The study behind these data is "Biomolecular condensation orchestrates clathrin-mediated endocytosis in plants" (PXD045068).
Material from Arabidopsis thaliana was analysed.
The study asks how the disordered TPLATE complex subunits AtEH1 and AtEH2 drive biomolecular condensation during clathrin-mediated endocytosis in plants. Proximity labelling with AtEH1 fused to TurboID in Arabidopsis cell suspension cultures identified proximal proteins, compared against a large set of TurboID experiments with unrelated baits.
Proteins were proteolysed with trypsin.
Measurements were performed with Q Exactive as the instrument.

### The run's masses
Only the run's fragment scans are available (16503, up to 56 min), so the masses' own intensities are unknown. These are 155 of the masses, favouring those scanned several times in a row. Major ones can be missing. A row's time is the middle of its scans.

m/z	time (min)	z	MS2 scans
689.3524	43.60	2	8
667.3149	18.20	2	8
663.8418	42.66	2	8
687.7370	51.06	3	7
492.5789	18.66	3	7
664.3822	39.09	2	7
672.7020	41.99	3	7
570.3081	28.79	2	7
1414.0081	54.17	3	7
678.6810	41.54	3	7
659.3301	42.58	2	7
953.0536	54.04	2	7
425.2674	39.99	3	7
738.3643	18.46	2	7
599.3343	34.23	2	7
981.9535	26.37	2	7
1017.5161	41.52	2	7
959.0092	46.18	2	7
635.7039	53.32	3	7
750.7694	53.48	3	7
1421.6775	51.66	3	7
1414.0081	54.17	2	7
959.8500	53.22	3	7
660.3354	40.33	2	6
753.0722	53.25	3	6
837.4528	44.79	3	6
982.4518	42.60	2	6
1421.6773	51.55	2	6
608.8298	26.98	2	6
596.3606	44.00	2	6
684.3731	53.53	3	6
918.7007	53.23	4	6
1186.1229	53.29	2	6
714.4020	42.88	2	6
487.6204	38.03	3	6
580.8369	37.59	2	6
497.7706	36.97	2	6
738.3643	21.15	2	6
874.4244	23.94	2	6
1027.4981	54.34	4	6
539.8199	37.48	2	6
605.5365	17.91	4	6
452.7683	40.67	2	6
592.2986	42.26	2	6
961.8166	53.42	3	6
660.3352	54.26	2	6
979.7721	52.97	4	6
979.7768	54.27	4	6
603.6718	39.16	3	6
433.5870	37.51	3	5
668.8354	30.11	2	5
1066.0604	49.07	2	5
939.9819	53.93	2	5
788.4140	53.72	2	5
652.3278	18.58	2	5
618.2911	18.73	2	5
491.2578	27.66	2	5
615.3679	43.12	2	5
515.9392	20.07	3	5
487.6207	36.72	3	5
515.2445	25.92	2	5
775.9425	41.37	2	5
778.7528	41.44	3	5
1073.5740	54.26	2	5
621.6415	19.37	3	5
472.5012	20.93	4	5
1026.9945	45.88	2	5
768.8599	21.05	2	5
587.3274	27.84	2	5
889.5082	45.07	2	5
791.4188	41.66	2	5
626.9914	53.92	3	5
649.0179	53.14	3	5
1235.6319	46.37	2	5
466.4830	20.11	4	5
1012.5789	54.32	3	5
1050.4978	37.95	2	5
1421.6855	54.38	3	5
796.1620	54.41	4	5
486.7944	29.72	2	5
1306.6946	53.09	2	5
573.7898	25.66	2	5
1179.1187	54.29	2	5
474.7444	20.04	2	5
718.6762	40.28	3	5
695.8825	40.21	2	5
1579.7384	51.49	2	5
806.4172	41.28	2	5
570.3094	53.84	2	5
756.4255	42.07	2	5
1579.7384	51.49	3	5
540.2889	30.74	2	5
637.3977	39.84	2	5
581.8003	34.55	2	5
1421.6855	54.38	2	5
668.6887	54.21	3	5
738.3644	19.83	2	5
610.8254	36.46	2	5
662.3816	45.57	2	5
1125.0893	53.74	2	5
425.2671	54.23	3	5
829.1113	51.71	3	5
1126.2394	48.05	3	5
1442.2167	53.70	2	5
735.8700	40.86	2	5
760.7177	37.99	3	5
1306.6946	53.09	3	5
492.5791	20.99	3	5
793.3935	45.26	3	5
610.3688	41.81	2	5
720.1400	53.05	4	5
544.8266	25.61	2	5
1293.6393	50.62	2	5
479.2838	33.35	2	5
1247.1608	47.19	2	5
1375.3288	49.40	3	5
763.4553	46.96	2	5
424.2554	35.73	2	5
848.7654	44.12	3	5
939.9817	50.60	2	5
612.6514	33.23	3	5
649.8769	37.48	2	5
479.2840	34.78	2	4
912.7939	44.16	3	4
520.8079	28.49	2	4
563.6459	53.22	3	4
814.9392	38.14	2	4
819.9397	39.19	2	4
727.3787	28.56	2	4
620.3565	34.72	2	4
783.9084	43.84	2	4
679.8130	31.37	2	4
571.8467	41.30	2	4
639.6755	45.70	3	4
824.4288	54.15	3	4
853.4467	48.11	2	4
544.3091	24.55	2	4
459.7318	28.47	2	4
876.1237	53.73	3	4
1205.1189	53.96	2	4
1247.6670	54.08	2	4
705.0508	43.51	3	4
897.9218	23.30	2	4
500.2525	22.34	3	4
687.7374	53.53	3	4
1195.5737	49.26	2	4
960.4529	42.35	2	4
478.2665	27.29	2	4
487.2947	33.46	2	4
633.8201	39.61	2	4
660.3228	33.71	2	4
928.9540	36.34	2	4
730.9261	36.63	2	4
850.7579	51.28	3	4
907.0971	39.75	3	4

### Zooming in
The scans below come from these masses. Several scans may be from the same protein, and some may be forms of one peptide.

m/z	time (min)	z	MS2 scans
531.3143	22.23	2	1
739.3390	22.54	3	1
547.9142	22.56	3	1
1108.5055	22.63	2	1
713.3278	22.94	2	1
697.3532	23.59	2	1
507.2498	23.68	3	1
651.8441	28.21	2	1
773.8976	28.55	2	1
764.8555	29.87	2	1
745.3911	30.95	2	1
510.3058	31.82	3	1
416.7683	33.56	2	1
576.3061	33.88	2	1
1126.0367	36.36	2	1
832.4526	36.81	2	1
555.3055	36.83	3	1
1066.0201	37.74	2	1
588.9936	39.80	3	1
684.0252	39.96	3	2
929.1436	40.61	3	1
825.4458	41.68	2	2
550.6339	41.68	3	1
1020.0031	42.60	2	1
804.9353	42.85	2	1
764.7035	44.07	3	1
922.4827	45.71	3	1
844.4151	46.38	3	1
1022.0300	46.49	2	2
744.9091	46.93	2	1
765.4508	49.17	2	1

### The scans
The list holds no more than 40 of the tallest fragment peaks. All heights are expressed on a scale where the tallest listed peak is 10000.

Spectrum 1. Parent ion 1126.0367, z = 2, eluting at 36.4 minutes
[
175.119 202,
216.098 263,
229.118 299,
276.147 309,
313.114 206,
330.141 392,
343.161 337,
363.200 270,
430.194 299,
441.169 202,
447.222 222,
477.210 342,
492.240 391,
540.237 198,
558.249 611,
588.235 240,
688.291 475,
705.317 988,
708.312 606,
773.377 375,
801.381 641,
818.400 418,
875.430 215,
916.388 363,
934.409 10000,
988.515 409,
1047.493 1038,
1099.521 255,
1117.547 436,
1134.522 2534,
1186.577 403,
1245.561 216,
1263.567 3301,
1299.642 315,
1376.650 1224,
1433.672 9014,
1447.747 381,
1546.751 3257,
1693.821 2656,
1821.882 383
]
Interpreted peaks:
- 934.409: y8
- 1433.672: y13
- 1263.567: y11
- 1546.751: y14
- 1693.821: y15
- 1134.522: y10
- 1376.650: y12
- 1047.493: y9
- 705.317: b6
- 801.381: b7-NH3
- 558.249: b5
- 708.312: y6
- 688.291: b6-NH3
- 1117.547: b10
- 818.400: b7
- 988.515: b9
- 1186.577: b11-H2O
- 330.141: int NSQ
- 492.240: y4
- 1821.882: y16
- 477.210: int NSQF
- 343.161: b3
- 1299.642: b12-H2O
- 430.194: b4
- 229.118: b2
- 363.200: y3
- 216.098: int SQ
- 1245.561: y11-H2O
- 875.430: b8
- 175.119: y1
- 540.237: b5-H2O
Peptide call: VENSQFIGLESIPESEESTR - confident, 99%

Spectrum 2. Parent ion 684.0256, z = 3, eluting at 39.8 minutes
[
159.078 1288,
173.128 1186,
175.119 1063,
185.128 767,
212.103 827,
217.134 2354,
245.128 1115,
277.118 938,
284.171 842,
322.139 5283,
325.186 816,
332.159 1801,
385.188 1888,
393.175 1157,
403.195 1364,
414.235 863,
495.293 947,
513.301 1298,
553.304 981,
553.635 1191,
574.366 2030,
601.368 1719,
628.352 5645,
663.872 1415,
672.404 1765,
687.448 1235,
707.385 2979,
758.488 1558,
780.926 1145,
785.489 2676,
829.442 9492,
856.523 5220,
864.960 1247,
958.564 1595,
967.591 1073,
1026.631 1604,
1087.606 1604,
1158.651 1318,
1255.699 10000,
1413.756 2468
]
Interpreted peaks: no assignments
Peptide call: none found

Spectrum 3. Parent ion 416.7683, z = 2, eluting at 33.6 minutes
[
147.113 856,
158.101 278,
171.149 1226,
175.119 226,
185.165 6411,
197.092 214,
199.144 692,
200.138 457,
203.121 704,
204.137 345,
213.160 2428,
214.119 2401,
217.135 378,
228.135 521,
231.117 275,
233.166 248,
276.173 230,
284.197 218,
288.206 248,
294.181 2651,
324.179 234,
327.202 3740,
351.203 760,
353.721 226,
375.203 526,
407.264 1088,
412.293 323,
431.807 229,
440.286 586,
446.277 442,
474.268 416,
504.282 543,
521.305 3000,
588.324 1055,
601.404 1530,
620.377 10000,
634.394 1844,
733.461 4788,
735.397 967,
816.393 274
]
Interpreted peaks:
- 620.377: y5
- 185.165: a2
- 733.461: y6
- 327.202: int LVN
- 521.305: y4
- 294.181: y2
- 213.160: b2
- 214.119: int VN
- 407.264: y3
- 147.113: y1
- 440.286: int LVNL
- 504.282: y4-NH3
- 375.203: int NLF
- 228.135: int NL
- 200.138: int NL-CO
- 474.268: int VNLF
- 276.173: y2-H2O
Peptide call: VLVNLFK - confident, 99%

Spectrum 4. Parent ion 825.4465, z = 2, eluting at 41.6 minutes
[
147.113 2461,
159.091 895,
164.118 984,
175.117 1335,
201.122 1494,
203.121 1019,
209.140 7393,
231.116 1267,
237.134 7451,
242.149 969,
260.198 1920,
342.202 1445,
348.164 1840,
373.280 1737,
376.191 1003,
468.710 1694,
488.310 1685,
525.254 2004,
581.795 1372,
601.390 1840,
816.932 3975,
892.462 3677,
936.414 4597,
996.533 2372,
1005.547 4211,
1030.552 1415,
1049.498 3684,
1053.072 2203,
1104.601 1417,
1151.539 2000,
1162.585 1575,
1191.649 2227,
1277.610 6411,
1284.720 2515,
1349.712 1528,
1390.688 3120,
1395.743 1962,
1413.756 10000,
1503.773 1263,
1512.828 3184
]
Interpreted peaks:
- 1413.756: y12
- 237.134: b2
- 209.140: a2
- 1277.610: b11
- 936.414: b8
- 816.932: precursor-NH3^2+
- 1049.498: b9
- 1512.828: y13
- 1390.688: b12
- 1284.720: y11
- 147.113: y1
- 525.254: b9^2+
- 1395.743: y12-H2O
- 260.198: y2
- 348.164: b3-H2O
- 601.390: y5
- 373.280: y3
- 468.710: b8^2+
- 488.310: y4
- 1162.585: b10
- 342.202: int DLL
- 581.795: b10^2+
- 1503.773: b13
Peptide call: HVENNNDLLLDLIK - confident, 99%
Looks chimeric with: VSLSASVLGFNVVSNR/2 at m/z 824.95, with y1 175.117, y3 376.191, y8 892.462, y9 1005.547, y11 1191.649, y13 1349.712

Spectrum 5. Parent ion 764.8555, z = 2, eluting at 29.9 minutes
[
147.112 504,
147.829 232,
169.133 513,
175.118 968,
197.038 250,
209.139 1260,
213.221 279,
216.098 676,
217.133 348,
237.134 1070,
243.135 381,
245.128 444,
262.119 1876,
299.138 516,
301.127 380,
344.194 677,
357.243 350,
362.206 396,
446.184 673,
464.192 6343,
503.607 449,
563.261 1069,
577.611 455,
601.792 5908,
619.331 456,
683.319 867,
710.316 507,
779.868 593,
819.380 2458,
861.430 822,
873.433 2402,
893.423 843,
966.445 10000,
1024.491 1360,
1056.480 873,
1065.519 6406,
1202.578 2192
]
Interpreted peaks:
- 966.445: y8
- 1065.519: y9
- 464.192: b3
- 601.792: y10^2+
- 819.380: y7
- 1202.578: y10
- 209.139: int HV-CO
- 237.134: int HV
- 563.261: b4
- 175.118: y1
- 683.319: y11^2+
- 446.184: b3-H2O
- 299.138: a2
- 243.135: int EL
- 301.127: int YH
Peptide call: YYHVFSEGELER - confident, 99%

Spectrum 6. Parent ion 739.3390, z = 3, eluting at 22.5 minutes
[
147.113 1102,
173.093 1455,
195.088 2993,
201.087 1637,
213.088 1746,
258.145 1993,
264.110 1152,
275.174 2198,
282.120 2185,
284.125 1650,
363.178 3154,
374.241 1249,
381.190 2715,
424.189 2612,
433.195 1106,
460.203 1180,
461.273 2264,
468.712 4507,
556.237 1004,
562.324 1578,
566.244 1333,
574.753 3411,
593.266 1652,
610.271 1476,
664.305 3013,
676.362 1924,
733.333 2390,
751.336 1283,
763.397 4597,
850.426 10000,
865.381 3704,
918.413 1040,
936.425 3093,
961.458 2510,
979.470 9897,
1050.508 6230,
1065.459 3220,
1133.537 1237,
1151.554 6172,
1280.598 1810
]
Interpreted peaks:
- 850.426: y8
- 979.470: y9
- 1050.508: y10
- 1151.554: y11
- 763.397: y7
- 468.712: b10^2+
- 865.381: b9
- 574.753: b12-H2O^2+
- 1065.459: b11
- 363.178: b4-H2O
- 936.425: b10
- 664.305: b7
- 195.088: b2
- 381.190: b4
- 424.189: b9-H2O^2+
- 961.458: y9-H2O
- 461.273: y4
- 275.174: y2
- 282.120: b3
- 258.145: y2-NH3
- 676.362: y6
- 1280.598: y12
- 213.088: int PD
- 593.266: b6
- 284.125: int PDA
- 201.087: int AE
- 562.324: y5
- 610.271: b13-H2O^2+
- 173.093: int TA
- 751.336: b8
- 374.241: y3
- 1133.537: y11-H2O
- 460.203: b10-NH3^2+
- 264.110: b3-H2O
- 433.195: b9^2+
- 147.113: y1
- 918.413: y18^2+
- 556.237: int PDASNA
Peptide call: GHSVPDASNAETAESSNTSVQK - confident, 99%

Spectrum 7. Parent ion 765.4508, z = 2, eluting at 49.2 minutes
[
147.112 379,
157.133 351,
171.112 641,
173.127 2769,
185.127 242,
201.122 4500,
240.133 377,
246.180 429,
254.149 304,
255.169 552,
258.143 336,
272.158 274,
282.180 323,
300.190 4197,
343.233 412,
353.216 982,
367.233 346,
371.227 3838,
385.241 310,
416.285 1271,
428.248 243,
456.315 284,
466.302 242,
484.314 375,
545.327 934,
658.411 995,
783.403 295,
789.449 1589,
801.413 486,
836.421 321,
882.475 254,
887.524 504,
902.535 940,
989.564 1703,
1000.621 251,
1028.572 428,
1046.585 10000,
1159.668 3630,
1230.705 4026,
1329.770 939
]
Interpreted peaks:
- 1046.585: y10
- 201.122: b2
- 300.190: b3
- 1230.705: y12
- 371.227: b4
- 1159.668: y11
- 173.127: a2
- 989.564: y9
- 789.449: y7
- 416.285: y4
- 658.411: y6
- 353.216: b4-H2O
- 902.535: y8
- 1329.770: y13
- 545.327: y5
- 171.112: int VA
- 246.180: y2
- 1028.572: y10-H2O
- 343.233: a4
- 147.112: y1
- 240.133: int IGS-H2O
- 484.314: b5
- 157.133: int AI-CO
- 258.143: int IGS
- 282.180: b3-H2O
- 456.315: a5
- 185.127: int AI
- 466.302: b5-H2O
Peptide call: SLVAIGSLMLEGLVK - confident, 99%

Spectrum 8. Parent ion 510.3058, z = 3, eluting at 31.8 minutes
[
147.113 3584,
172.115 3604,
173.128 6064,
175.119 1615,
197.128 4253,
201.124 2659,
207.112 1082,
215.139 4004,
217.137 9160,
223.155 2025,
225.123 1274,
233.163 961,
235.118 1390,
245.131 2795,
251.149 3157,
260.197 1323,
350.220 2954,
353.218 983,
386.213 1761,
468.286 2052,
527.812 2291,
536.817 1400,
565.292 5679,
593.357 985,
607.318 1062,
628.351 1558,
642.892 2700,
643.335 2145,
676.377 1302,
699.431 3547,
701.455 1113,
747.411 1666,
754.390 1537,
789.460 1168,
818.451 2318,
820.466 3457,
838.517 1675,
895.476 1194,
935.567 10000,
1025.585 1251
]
Interpreted peaks:
- 935.567: y9
- 217.137: a2
- 173.128: int SL-CO
- 147.113: y1
- 699.431: y13^2+
- 251.149: int LH
- 350.220: int VLH
- 245.131: b2
- 642.892: y12^2+
- 201.124: int SL
- 527.812: y10-H2O^2+
- 468.286: y9^2+
- 223.155: int LH-CO
- 838.517: y8
- 536.817: y10^2+
- 235.118: int HP
- 260.197: y2
- 701.455: y7
- 593.357: y11^2+
Peptide call: MLVLHPHGASLLIK - confident, 99%

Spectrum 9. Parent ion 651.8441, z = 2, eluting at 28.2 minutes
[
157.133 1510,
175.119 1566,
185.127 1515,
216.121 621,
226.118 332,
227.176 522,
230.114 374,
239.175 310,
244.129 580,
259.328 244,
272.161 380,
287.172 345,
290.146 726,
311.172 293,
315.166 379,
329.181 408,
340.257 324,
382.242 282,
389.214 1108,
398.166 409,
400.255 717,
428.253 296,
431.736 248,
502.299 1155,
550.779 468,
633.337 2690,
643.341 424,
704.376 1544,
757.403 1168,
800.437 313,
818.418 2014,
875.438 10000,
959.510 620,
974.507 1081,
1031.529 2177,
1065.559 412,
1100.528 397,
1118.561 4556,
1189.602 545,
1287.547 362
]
Interpreted peaks:
- 875.438: y8
- 1118.561: y11
- 633.337: y5
- 1031.529: y10
- 818.418: y7
- 175.119: y1
- 704.376: y6
- 185.127: b2
- 157.133: a2
- 502.299: y4
- 389.214: y3
- 974.507: y9
- 290.146: y2
- 400.255: a5
- 244.129: int SGV
- 1189.602: y12
- 550.779: y11-H2O^2+
- 329.181: b4
- 272.161: b3
- 315.166: int ASGV
- 226.118: int SGV-H2O
- 428.253: b5
- 311.172: b4-H2O
Peptide call: LASGVGNAMIVDR - confident, 99%

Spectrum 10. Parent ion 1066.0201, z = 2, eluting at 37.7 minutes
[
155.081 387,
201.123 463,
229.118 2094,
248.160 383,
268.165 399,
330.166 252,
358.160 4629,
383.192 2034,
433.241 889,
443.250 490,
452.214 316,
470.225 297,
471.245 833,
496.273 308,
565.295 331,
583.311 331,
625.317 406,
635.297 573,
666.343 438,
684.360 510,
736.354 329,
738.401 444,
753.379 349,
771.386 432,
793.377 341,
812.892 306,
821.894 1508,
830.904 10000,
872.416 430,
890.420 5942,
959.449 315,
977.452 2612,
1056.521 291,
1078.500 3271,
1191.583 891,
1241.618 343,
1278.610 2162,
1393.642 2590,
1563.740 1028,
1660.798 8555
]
Interpreted peaks:
- 830.904: y17^2+
- 1660.798: y17
- 890.420: y9
- 358.160: b3
- 1078.500: y11
- 977.452: y10
- 1393.642: y14
- 1278.610: y13
- 229.118: b2
- 383.192: int PGLD
- 821.894: y17-H2O^2+
- 1563.740: y16
- 1191.583: y12
- 433.241: y4
- 471.245: b4
- 635.297: y6
- 443.250: a4
- 201.123: a2
- 738.401: b7
- 872.416: y9-H2O
- 625.317: b6
- 268.165: int LPG
- 155.081: int PG
- 248.160: y2
- 1241.618: b12
- 583.311: int PGLDSL
- 736.354: y7
- 959.449: y10-H2O
- 470.225: int PGLDS
- 330.166: a3
Peptide call: LDELPGLDSLTSPGTSDGQTK - confident, 99%

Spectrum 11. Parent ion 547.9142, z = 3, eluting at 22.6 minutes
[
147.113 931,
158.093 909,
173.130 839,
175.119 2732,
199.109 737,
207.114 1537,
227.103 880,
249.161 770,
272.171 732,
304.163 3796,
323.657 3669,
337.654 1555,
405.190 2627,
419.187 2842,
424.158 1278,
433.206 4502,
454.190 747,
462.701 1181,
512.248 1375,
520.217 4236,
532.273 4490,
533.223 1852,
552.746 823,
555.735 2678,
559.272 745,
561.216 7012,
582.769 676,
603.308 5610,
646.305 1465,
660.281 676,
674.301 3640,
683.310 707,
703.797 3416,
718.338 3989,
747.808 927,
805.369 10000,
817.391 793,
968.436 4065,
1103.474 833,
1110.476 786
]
Interpreted peaks:
- 805.369: y7
- 561.216: b5
- 603.308: y5
- 433.206: y3
- 532.273: y4
- 520.217: b9^2+
- 968.436: y8
- 718.338: y6
- 304.163: y2
- 674.301: b6
- 419.187: b7^2+
- 175.119: y1
- 555.735: b10^2+
- 533.223: a5
- 337.654: b6^2+
- 646.305: a6
- 424.158: b4
- 462.701: b8^2+
- 158.093: y1-NH3
- 454.190: b8-NH3^2+
Peptide call: DGNHHIYSDAVEER - confident, 99%

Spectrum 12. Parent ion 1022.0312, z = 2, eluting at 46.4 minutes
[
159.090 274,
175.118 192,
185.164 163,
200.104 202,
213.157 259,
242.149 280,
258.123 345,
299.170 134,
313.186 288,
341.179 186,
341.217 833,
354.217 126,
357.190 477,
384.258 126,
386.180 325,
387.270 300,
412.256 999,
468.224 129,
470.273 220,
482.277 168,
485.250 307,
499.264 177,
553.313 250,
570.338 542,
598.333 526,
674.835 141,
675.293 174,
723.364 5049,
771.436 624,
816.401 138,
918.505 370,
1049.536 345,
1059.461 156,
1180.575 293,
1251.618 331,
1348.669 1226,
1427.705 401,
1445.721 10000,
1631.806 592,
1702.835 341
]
Interpreted peaks:
- 1445.721: y13
- 723.364: y13^2+
- 1348.669: y12
- 412.256: b4
- 341.217: b3
- 771.436: y7
- 1631.806: y14
- 570.338: a5
- 598.333: b5
- 1427.705: y13-H2O
- 918.505: y8
- 258.123: int AW
- 1049.536: y9
- 1702.835: y15
- 1251.618: y11
- 386.180: int QAW
- 387.270: y3
- 1180.575: y10
- 313.186: int LQA
- 242.149: int LQ
- 159.090: W immonium
- 213.157: b2
- 200.104: int QA
- 175.118: y1
- 499.264: int LQAW
- 675.293: int PPAMMF
- 185.164: a2
- 674.835: y12^2+
- 816.401: y14^2+
- 384.258: a4
Peptide call: VLQAWPPAMMFPATDIVR - confident, 99%

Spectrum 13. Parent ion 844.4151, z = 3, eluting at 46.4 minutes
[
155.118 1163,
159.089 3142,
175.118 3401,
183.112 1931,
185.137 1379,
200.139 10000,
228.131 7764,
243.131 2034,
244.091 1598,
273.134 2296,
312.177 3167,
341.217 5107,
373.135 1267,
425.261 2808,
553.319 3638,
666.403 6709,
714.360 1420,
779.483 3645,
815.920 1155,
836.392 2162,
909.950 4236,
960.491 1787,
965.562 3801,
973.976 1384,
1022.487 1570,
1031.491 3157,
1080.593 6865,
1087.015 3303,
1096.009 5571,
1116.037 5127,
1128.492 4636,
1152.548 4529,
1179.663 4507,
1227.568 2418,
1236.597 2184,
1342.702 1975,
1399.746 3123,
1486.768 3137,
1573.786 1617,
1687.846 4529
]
Interpreted peaks:
- 200.139: a2
- 228.131: b2
- 1080.593: y8
- 666.403: y5
- 1096.009: y19^2+
- 341.217: b3
- 1152.548: y20^2+
- 1687.846: y15
- 1179.663: y9
- 909.950: y16^2+
- 965.562: y7
- 779.483: y6
- 553.319: y4
- 175.118: y1
- 1087.015: y19-H2O^2+
- 312.177: y2
- 1031.491: y18^2+
- 1486.768: y12
- 1399.746: y11
- 425.261: y3
- 243.131: int IE
- 1573.786: y13
- 244.091: int DQ
- 1022.487: y18-H2O^2+
- 973.976: y17^2+
- 373.135: int EDQ
- 815.920: y14^2+
Peptide call: NLIEDQMGGSSGYVDWILQLHR - confident, 99%

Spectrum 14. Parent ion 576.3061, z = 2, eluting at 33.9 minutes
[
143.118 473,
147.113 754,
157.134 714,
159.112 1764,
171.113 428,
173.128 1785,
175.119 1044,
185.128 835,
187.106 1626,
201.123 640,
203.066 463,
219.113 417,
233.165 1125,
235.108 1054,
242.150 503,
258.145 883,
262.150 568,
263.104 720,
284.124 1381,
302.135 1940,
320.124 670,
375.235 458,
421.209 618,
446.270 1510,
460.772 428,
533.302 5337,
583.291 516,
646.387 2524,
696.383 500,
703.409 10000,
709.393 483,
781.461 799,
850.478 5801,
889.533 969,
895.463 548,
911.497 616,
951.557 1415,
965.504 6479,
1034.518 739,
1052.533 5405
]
Interpreted peaks:
- 703.409: y7
- 965.504: y9
- 850.478: y8
- 1052.533: y10
- 533.302: y5
- 646.387: y6
- 302.135: b3
- 173.128: int LS-CO
- 159.112: a2
- 187.106: b2
- 446.270: y4
- 284.124: b3-H2O
- 235.108: int DF-CO
- 175.119: y1
- 258.145: int GLS
- 185.128: int AL
- 1034.518: y10-H2O
- 263.104: int DF
- 157.134: int AL-CO
- 320.124: int DFG
- 201.123: int LS
- 262.150: y2
- 143.118: int GL-CO
- 203.066: int SD
- 375.235: y3
- 171.113: int GL
Peptide call: VSDFGLSALSR - confident, 99%

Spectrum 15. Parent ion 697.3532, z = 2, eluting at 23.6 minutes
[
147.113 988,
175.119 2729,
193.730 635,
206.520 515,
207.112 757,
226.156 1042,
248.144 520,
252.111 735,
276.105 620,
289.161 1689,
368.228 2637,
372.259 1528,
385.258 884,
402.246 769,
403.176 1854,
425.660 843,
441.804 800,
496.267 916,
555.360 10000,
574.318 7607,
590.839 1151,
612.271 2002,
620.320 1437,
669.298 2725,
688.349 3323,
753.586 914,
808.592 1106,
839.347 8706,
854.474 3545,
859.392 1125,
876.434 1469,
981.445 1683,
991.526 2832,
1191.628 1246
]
Interpreted peaks:
- 555.360: y5
- 839.347: b7
- 574.318: y10^2+
- 854.474: y8
- 688.349: precursor-H2O^2+
- 991.526: y9
- 175.119: y1
- 368.228: y3-NH3
- 403.176: b3
- 496.267: y9^2+
- 385.258: y3
Peptide call: MDRHPSDGIPLR - confident, 99%

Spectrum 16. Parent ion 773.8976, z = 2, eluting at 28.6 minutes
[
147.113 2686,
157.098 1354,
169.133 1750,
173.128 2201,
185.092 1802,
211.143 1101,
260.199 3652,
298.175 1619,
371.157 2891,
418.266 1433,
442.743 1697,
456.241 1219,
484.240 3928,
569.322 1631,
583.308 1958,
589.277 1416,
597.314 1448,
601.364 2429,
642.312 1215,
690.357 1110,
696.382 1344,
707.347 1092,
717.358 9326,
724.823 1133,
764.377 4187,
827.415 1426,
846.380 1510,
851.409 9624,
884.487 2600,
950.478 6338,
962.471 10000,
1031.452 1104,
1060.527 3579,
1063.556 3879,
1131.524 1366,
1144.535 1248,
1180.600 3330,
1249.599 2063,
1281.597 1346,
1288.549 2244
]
Interpreted peaks:
- 851.409: y9
- 717.358: y15^2+
- 950.478: y10
- 764.377: y8
- 484.240: b5
- 1063.556: y11
- 260.199: y2
- 371.157: int PSGE
- 147.113: y1
- 583.308: int PSGELV
- 185.092: int PS
- 298.175: b3
- 597.314: b6
- 418.266: y4
- 157.098: int PS-CO
- 696.382: b7
- 456.241: a5
- 211.143: b2
- 707.347: y7
Peptide call: LPSGELVSGSSDASLK - confident, 99%

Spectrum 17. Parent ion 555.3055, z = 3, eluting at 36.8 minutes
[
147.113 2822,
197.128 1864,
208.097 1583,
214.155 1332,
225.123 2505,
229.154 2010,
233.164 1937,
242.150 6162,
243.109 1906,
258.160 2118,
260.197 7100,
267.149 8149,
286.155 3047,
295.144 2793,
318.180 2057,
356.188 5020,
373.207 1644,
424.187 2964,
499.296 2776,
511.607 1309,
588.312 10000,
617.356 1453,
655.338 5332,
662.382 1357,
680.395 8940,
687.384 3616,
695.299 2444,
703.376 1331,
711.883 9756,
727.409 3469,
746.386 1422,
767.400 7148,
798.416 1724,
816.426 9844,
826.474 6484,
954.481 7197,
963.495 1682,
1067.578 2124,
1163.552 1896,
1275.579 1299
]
Interpreted peaks:
- 711.883: y12^2+
- 954.481: y8
- 767.400: y13-NH3^2+
- 260.197: y2
- 242.150: b2
- 655.338: y11^2+
- 147.113: y1
- 225.123: b2-NH3
- 1067.578: y9
- 617.356: y5
- 746.386: y6
- 214.155: a2
- 703.376: y12-NH3^2+
Peptide call: LQINQIHAEIEDLK - confident, 99%
Looks chimeric with: FFEVPTGWK/2 at m/z 555.78, with b2 295.144, b3 424.187, y5 588.312, y6 687.384, y7 816.426, y8 963.495

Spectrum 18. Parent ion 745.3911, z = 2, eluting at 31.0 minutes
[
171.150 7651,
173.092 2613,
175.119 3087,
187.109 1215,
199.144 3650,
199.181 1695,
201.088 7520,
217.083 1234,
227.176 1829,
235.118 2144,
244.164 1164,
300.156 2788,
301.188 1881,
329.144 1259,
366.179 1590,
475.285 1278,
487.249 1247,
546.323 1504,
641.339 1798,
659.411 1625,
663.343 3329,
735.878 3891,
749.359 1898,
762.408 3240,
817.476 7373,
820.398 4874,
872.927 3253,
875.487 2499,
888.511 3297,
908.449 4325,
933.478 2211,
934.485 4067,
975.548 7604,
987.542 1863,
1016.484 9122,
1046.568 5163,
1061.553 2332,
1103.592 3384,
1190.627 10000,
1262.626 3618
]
Interpreted peaks:
- 1190.627: y14
- 975.548: y11
- 201.088: b2
- 817.476: y9
- 1046.568: y12
- 1103.592: y13
- 888.511: y10
- 300.156: b3
- 173.092: a2
- 659.411: y7
- 546.323: y6
- 475.285: y5
Peptide call: AEVSGASASALASGLAK - fairly confident, 90%

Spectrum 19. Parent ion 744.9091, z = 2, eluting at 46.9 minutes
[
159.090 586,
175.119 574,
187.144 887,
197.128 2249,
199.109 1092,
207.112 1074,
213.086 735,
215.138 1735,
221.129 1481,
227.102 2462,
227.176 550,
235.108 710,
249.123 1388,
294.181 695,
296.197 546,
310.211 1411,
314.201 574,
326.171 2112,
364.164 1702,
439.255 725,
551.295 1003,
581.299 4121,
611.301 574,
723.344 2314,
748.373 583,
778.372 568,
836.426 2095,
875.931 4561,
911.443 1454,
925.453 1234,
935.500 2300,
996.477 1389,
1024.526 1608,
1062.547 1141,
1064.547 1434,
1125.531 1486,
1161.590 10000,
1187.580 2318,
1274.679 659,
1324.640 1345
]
Interpreted peaks:
- 1161.590: y10
- 581.299: y10^2+
- 227.102: int PE
- 723.344: y6
- 935.500: y8
- 197.128: b2-H2O
- 326.171: int PEV
- 836.426: y7
- 215.138: b2
- 1064.547: y9
- 310.211: b3-H2O
- 199.109: int PE-CO
- 551.295: y4
- 187.144: a2
- 439.255: int IPEV
- 294.181: y2
- 1274.679: y11
- 159.090: W immonium
- 611.301: int PEVLGD
Peptide call: ITIPEVLGDAWFK - confident, 99%
Looks chimeric with: FSFVPDLTHYLYTNNMLR/3 at m/z 744.37, with y1 175.119, b2 235.108, y6 748.373, y7 911.443, y8 1024.526, y9 1187.580, y10 1324.640

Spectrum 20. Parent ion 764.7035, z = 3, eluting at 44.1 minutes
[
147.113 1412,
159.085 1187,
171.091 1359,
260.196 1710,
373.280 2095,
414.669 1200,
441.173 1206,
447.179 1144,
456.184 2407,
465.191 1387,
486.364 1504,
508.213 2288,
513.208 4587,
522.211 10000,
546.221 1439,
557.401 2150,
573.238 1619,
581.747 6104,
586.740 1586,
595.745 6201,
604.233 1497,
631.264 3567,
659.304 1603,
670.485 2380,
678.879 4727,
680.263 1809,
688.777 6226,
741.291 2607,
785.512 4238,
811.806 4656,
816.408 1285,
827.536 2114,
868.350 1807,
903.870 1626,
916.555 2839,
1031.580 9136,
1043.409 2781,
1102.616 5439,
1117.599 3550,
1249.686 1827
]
Interpreted peaks:
- 522.211: b9^2+
- 1031.580: y9
- 688.777: b12^2+
- 595.745: b10^2+
- 1102.616: y10
- 811.806: b14^2+
- 513.208: b9-H2O^2+
- 785.512: y7
- 631.264: b11^2+
- 916.555: y8
- 1043.409: b9
- 741.291: b6
- 456.184: b8-H2O^2+
- 670.485: y6
- 557.401: y5
- 373.280: y3
- 1249.686: y11
- 680.263: b12-NH3^2+
- 868.350: b15^2+
- 260.196: y2
- 903.870: b16^2+
- 586.740: b10-H2O^2+
- 486.364: y4
- 604.233: b5
- 147.113: y1
- 465.191: b8^2+
- 441.173: b4
- 414.669: b7^2+
Peptide call: DTSHYHSTNFADMDIALLLK - confident, 99%

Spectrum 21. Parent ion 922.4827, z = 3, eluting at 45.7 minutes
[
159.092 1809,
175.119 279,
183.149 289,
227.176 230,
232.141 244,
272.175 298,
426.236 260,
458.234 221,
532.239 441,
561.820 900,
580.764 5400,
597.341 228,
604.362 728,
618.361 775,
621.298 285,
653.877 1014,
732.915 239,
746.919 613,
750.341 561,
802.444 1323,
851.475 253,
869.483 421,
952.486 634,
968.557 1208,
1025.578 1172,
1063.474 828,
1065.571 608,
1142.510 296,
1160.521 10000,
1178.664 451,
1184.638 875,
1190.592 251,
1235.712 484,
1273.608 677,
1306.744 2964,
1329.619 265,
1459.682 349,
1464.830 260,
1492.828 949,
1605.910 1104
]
Interpreted peaks:
- 1160.521: y10
- 580.764: y10^2+
- 1306.744: b13
- 159.092: W immonium
- 968.557: b9
- 1025.578: b10
- 1605.910: b15
- 653.877: b13^2+
- 1492.828: b14
- 561.820: b11^2+
- 1063.474: y9
- 618.361: b12^2+
- 1273.608: y11
- 746.919: b14^2+
- 750.341: y6
- 1235.712: b12
- 532.239: y9^2+
- 869.483: b8
- 1459.682: y12
- 1142.510: y10-H2O
- 621.298: y5
- 175.119: y1
- 1464.830: a14
- 851.475: b8-H2O
- 232.141: y2
- 227.176: b2
- 458.234: y4
Peptide call: ILLGHTSFVGPLAWIPPTDEYPEGR - confident, 99%

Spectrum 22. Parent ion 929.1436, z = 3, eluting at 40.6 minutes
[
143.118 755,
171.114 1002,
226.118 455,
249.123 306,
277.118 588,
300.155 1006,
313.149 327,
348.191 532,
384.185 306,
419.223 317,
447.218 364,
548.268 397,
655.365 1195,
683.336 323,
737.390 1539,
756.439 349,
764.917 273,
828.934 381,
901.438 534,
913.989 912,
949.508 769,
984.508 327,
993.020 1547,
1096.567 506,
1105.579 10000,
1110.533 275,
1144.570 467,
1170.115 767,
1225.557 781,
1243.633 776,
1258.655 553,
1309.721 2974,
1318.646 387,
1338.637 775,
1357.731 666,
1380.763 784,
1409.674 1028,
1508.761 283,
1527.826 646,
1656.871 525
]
Interpreted peaks:
- 1105.579: y21^2+
- 1309.721: y12
- 993.020: y19^2+
- 655.365: y12^2+
- 300.155: b3
- 171.114: b2
- 913.989: y17^2+
- 1380.763: y13
- 1243.633: y23^2+
- 949.508: y18^2+
- 1170.115: y22^2+
- 143.118: a2
- 1527.826: y14
- 277.118: int EF
- 1656.871: y15
- 1096.567: y21-H2O^2+
- 226.118: int PQ
- 828.934: y15^2+
- 447.218: b4
- 756.439: y6
- 313.149: int PQS
- 984.508: y19-NH3^2+
- 249.123: int EF-CO
- 384.185: int PQSA
Peptide call: GLEFEPQSAGLEFAPQSAGIELNRPK - fairly confident, 90%

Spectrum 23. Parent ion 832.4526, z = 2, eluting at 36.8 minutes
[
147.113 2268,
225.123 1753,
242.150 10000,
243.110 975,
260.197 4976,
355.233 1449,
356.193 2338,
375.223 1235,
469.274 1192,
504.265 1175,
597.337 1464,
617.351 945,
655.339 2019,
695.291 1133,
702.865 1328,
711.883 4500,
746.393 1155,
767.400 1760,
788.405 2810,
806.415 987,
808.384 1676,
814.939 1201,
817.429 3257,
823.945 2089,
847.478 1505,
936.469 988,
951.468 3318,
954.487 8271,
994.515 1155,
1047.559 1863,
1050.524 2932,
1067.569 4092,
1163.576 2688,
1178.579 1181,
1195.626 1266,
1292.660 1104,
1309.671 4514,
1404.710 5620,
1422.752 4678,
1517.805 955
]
Same neutral mass as scan 17, at another charge and at about the same time. Shared peaks include scan 17's y1, y2, y5, y6, y8, y9, y11^2+ and y12^2+.
Interpreted peaks:
- 242.150: b2
- 954.487: y8
- 1404.710: b12
- 260.197: y2
- 1422.752: y12
- 1309.671: y11
- 711.883: y12^2+
- 1067.569: y9
- 817.429: y7
- 356.193: int QIN
- 147.113: y1
- 823.945: precursor-NH3^2+
- 655.339: y11^2+
- 1047.559: b9
- 767.400: y13-NH3^2+
- 225.123: b2-NH3
- 847.478: b7
- 597.337: b5
- 355.233: b3
- 702.865: b12^2+
- 1195.626: y10
- 375.223: y3
- 469.274: b4
- 504.265: y4
- 746.393: y6
- 1292.660: y11-NH3
- 936.469: y8-H2O
- 243.110: int NQ
- 1517.805: b13
- 617.351: y5
Peptide call: LQINQIHAEIEDLK - confident, 99%

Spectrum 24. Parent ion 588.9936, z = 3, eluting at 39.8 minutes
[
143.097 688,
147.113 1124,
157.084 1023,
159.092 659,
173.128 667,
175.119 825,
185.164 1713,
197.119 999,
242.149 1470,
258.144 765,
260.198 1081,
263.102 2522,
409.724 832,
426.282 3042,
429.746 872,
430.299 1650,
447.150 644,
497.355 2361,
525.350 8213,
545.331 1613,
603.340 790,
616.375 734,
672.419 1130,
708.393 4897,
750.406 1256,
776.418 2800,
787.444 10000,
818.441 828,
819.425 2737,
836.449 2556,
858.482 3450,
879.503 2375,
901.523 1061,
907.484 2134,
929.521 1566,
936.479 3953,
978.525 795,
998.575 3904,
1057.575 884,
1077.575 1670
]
Interpreted peaks:
- 787.444: b7
- 525.350: b5
- 708.393: y6
- 858.482: b8
- 426.282: b4
- 776.418: y14^2+
- 819.425: y7-NH3
- 836.449: y7
- 263.102: int FD
- 497.355: a5
- 907.484: y8
- 430.299: y4
- 545.331: y5
- 929.521: b9
- 672.419: b6
- 147.113: y1
- 260.198: y2
- 901.523: a9
- 1057.575: b10
- 429.746: b8^2+
- 409.724: y7-H2O^2+
- 818.441: y7-H2O
- 978.525: y9
Peptide call: RGVLVFDAAQYDGILK - confident, 99%

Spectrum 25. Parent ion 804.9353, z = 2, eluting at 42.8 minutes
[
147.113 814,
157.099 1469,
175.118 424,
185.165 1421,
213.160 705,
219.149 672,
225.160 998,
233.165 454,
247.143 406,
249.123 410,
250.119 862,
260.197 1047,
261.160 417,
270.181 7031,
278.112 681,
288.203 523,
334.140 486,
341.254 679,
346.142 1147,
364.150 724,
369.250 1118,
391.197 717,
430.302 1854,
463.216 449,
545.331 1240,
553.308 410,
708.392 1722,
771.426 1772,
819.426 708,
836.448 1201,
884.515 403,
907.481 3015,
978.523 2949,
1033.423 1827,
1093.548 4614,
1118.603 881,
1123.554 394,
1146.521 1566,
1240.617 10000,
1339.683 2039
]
Relative to scan 24, the neutral mass is about 156.10 Da lighter. The peaks in common include that scan's y1, y2, y4, y5, y6, y7, y8 and y9. Shifted by that mass: scan 24's b4 to 270.181 (b3 here), b5 to 369.250 (b4 here).
Interpreted peaks:
- 1240.617: y11
- 270.181: b3
- 1093.548: y10
- 907.481: y8
- 978.523: y9
- 1339.683: y12
- 430.302: y4
- 708.392: y6
- 157.099: b2
- 185.165: int VL-CO
- 545.331: y5
- 836.448: y7
- 369.250: b4
- 260.197: y2
- 147.113: y1
- 819.426: y7-NH3
- 213.160: int VL
- 341.254: a4
- 219.149: int VF-CO
- 334.140: int FDA
- 247.143: int VF
Peptide call: GVLVFDAAQYDGILK - confident, 99%

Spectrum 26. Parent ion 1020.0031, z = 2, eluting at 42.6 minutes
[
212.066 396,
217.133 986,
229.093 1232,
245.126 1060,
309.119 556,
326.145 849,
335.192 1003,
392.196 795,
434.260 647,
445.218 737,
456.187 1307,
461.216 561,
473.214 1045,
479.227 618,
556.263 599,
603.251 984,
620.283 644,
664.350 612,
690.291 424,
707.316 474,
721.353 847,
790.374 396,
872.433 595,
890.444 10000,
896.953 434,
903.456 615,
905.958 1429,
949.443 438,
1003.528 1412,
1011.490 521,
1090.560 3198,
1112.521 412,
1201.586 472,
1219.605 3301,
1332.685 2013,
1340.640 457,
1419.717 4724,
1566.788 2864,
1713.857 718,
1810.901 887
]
Interpreted peaks:
- 890.444: y8
- 1419.717: y13
- 1219.605: y11
- 1090.560: y10
- 1566.788: y14
- 1332.685: y12
- 905.958: y16^2+
- 1003.528: y9
- 456.187: b4-NH3
- 229.093: b2
- 245.126: int PF
- 473.214: b4
- 335.192: y3
- 217.133: int PF-CO
- 603.251: b5-NH3
- 1810.901: y16
- 326.145: b3
- 721.353: int PFFSLE
- 392.196: int PFF
- 445.218: a4
- 1713.857: y15
- 434.260: y4
- 620.283: b5
- 479.227: int PFFS
- 664.350: y6
- 556.263: int PETEV
- 872.433: y8-H2O
- 309.119: b3-NH3
- 1011.490: precursor-NH3^2+
- 707.316: b6
- 1201.586: y11-H2O
- 949.443: b8
- 896.953: y16-H2O^2+
- 690.291: b6-NH3
- 212.066: b2-NH3
Peptide call: NNPFFSLESIPETEVSTK - confident, 99%

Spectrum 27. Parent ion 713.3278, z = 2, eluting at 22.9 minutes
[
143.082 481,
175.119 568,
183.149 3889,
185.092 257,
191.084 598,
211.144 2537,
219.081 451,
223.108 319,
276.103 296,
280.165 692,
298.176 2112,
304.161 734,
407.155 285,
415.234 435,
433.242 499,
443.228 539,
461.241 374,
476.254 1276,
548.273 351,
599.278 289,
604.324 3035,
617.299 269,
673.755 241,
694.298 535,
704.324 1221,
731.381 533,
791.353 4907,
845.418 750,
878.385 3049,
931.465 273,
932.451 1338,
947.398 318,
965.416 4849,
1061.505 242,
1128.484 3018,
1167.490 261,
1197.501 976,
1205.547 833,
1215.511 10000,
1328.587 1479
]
Interpreted peaks:
- 1215.511: y11
- 791.353: y7
- 965.416: y9
- 183.149: a2
- 878.385: y8
- 1128.484: y10
- 211.144: b2
- 298.176: b3
- 1328.587: y12
- 704.324: precursor-H2O^2+
- 1197.501: y11-H2O
- 304.161: y2
- 280.165: b3-H2O
- 175.119: y1
- 443.228: b4-H2O
- 694.298: y6
- 433.242: a4
- 461.241: b4
- 548.273: b5
- 947.398: y9-H2O
- 617.299: b6-H2O
- 185.092: int SP
Peptide call: PLSYSSPSSSEER - confident, 99%

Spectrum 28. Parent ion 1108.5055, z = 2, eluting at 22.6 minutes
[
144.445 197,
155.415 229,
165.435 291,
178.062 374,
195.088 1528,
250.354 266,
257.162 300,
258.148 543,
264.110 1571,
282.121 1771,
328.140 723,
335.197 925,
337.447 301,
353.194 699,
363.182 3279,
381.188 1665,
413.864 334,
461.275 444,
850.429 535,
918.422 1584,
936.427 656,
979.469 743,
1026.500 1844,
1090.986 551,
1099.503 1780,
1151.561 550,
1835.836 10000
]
The same neutral mass as scan 6, at another charge and at about the same time. Shared peaks include scan 6's b3, b4, b10, y4, y8, y9, y11 and y18^2+.
Interpreted peaks:
- 1835.836: y18
- 363.182: b4-H2O
- 1099.503: precursor-H2O^2+
- 282.121: b3
- 381.188: b4
- 918.422: y18^2+
- 264.110: b3-H2O
- 195.088: b2
- 979.469: y9
- 353.194: a4
- 936.427: b10
- 1151.561: y11
- 258.148: y2-NH3
- 850.429: y8
- 461.275: y4
- 257.162: y2-H2O
Peptide call: GHSVPDASNAETAESSNTSVQK - fairly confident, 90%

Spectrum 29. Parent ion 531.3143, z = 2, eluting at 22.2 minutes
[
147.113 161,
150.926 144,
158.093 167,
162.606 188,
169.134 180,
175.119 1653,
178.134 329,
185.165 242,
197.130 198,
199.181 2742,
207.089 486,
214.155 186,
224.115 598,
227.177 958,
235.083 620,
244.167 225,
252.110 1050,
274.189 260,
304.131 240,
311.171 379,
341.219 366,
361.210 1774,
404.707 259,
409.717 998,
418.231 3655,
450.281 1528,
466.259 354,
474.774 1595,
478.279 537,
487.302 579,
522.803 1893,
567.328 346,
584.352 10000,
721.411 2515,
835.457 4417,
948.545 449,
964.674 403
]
Interpreted peaks:
- 584.352: y5
- 835.457: y7
- 418.231: y7^2+
- 199.181: a2
- 721.411: y6
- 522.803: precursor-NH3^2+
- 361.210: y6^2+
- 175.119: y1
- 474.774: y8^2+
- 450.281: a4
- 252.110: int NH
- 409.717: y7-NH3^2+
- 227.177: b2
- 224.115: int NH-CO
- 487.302: y4
- 478.279: b4
- 948.545: y8
- 311.171: int PNV
- 341.219: b3
- 466.259: y8-NH3^2+
- 567.328: y5-NH3
- 274.189: y2
- 158.093: y1-NH3
Peptide call: LINHPNVVR - confident, 99%

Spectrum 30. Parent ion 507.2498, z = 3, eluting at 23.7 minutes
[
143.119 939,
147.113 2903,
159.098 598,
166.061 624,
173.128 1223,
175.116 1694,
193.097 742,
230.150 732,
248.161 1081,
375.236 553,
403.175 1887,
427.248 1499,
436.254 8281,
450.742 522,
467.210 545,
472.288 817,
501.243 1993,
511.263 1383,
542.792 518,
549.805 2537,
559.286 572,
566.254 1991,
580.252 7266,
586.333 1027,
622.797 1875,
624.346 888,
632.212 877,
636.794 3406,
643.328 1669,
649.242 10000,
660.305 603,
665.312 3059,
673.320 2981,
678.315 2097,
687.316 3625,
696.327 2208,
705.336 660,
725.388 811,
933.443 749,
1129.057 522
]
Interpreted peaks:
- 649.242: b5
- 436.254: y7^2+
- 580.252: b9^2+
- 687.316: b11^2+
- 636.794: b10^2+
- 673.320: y11-H2O^2+
- 147.113: y1
- 678.315: b11-H2O^2+
- 501.243: precursor-H2O^3+
- 403.175: b3
- 427.248: y7-H2O^2+
- 511.263: int QRPE
- 248.161: y2
- 632.212: b5-NH3
- 230.150: y2-H2O
- 559.286: y9^2+
- 467.210: b7^2+
Peptide call: RMDMDQRPELTK - confident, 99%

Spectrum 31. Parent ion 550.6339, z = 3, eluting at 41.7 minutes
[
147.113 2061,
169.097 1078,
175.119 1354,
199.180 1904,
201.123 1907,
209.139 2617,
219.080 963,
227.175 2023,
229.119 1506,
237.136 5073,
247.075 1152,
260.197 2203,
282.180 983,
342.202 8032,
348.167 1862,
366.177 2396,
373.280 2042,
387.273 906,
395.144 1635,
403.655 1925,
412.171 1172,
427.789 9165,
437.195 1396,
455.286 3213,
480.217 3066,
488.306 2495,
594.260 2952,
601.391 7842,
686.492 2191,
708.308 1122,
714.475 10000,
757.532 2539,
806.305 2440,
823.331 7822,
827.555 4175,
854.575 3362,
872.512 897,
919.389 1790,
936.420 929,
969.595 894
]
The same neutral mass as scan 4, at another charge and at about the same time. The peaks in common include that scan's b2, b8, y1, y2, y3, y4 and y5.
Interpreted peaks:
- 714.475: y6
- 342.202: int DLL
- 601.391: y5
- 823.331: b7
- 237.136: b2
- 827.555: y7
- 455.286: int DLLL
- 480.217: b4
- 594.260: b5
- 209.139: a2
- 488.306: y4
- 806.305: b7-NH3
- 366.177: b3
- 260.197: y2
- 147.113: y1
- 373.280: y3
- 227.175: int LL
- 403.655: b7-NH3^2+
- 201.123: int VE-CO
- 199.180: int LL-CO
- 348.167: b3-H2O
- 919.389: b8-NH3
- 229.119: int VE
- 412.171: b7^2+
- 708.308: b6
- 936.420: b8
Peptide call: HVENNNDLLLDLIK - confident, 99%

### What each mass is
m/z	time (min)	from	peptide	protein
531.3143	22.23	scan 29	LINHPNVVR	CIPK26
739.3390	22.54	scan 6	GHSVPDASNAETAESSNTSVQK	SCAR2
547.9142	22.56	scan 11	DGNHHIYSDAVEER	SCAR2
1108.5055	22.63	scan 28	GHSVPDASNAETAESSNTSVQK	SCAR2
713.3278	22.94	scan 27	PLSYSSPSSSEER	hypothetical protein (A0A7G2FBA7)
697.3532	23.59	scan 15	MDRHPSDGIPLR	hypothetical protein (A0A384KII4)
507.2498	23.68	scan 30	RMDMDQRPELTK	SEC24A
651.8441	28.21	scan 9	LASGVGNAMIVDR	TRM9
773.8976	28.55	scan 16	LPSGELVSGSSDASLK	hypothetical protein (A0A7G2EML3)
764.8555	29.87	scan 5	YYHVFSEGELER	TRM9
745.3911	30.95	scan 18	AEVSGASASALASGLAK	TRM9
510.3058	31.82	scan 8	MLVLHPHGASLLIK	hypothetical protein (A0A7G2EML3)
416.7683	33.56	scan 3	VLVNLFK	hypothetical protein (A0A7G2EML3)
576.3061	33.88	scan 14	VSDFGLSALSR	CIPK26
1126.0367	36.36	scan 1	VENSQFIGLESIPESEESTR	TRM9
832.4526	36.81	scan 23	LQINQIHAEIEDLK	hypothetical protein (A0A7G2FBA7)
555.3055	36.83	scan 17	LQINQIHAEIEDLK	hypothetical protein (A0A7G2FBA7)
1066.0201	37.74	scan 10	LDELPGLDSLTSPGTSDGQTK	hypothetical protein (A0A7G2EML3)
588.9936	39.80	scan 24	RGVLVFDAAQYDGILK	hypothetical protein (A0A7G2EML3)
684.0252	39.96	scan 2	unknown	-
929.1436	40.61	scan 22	GLEFEPQSAGLEFAPQSAGIELNRPK	SCAR2
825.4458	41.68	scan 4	HVENNNDLLLDLIK	hypothetical protein (A0A7G2EML3)
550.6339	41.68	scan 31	HVENNNDLLLDLIK	hypothetical protein (A0A7G2EML3)
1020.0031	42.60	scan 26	NNPFFSLESIPETEVSTK	TRM9
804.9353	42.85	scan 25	GVLVFDAAQYDGILK	hypothetical protein (A0A7G2EML3)
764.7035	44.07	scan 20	DTSHYHSTNFADMDIALLLK	hypothetical protein (A0A7G2EML3)
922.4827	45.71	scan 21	ILLGHTSFVGPLAWIPPTDEYPEGR	hypothetical protein (A0A7G2EML3)
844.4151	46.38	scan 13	NLIEDQMGGSSGYVDWILQLHR	SEC24A
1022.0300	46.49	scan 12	VLQAWPPAMMFPATDIVR	hypothetical protein (A0A7G2EML3)
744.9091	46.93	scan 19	ITIPEVLGDAWFK	CIPK26
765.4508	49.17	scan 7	SLVAIGSLMLEGLVK	hypothetical protein (A0A7G2EML3)

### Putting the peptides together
- Scans 1, 5, 9, 18 and 26: 5 peptides of tRNA (carboxymethyluridine(34)-5-O)-methyltransferase (TRM9, Q94A09). These scans cover residues 243-260, 264-283, 332-348 and 361-385 of its 404 residues.
- Scans 3, 4, 7, 8, 10, 12, 16, 20, 21, 24, 25 and 31: 11 peptides of hypothetical protein (AT9943_LOCUS11431, A0A7G2EML3). These scans cover residues 89-113, 188-203, 357-377, 519-534, 571-636, 654-660 and 738-752 of its 788 residues.
- Scans 6, 11, 22 and 28: 3 peptides of Protein SCAR2 (SCAR2, Q5XPJ9). These scans cover residues 410-423, 1008-1033 and 1243-1264 of its 1399 residues.
- Scans 13 and 30: 2 peptides of Protein transport protein SEC24 A (SEC24A, Q9SFU0). These scans cover residues 416-427 and 1012-1033 of its 1038 residues.
- Scans 14, 19 and 29: 3 peptides of CBL-interacting serine/threonine-protein kinase 26 (CIPK26, Q84VQ3). These scans cover residues 67-75, 152-162 and 257-269 of its 439 residues.
- Scans 17, 23 and 27: 2 peptides of hypothetical protein (AT9943_LOCUS20436, A0A7G2FBA7). These scans cover residues 200-212 and 302-315 of its 335 residues.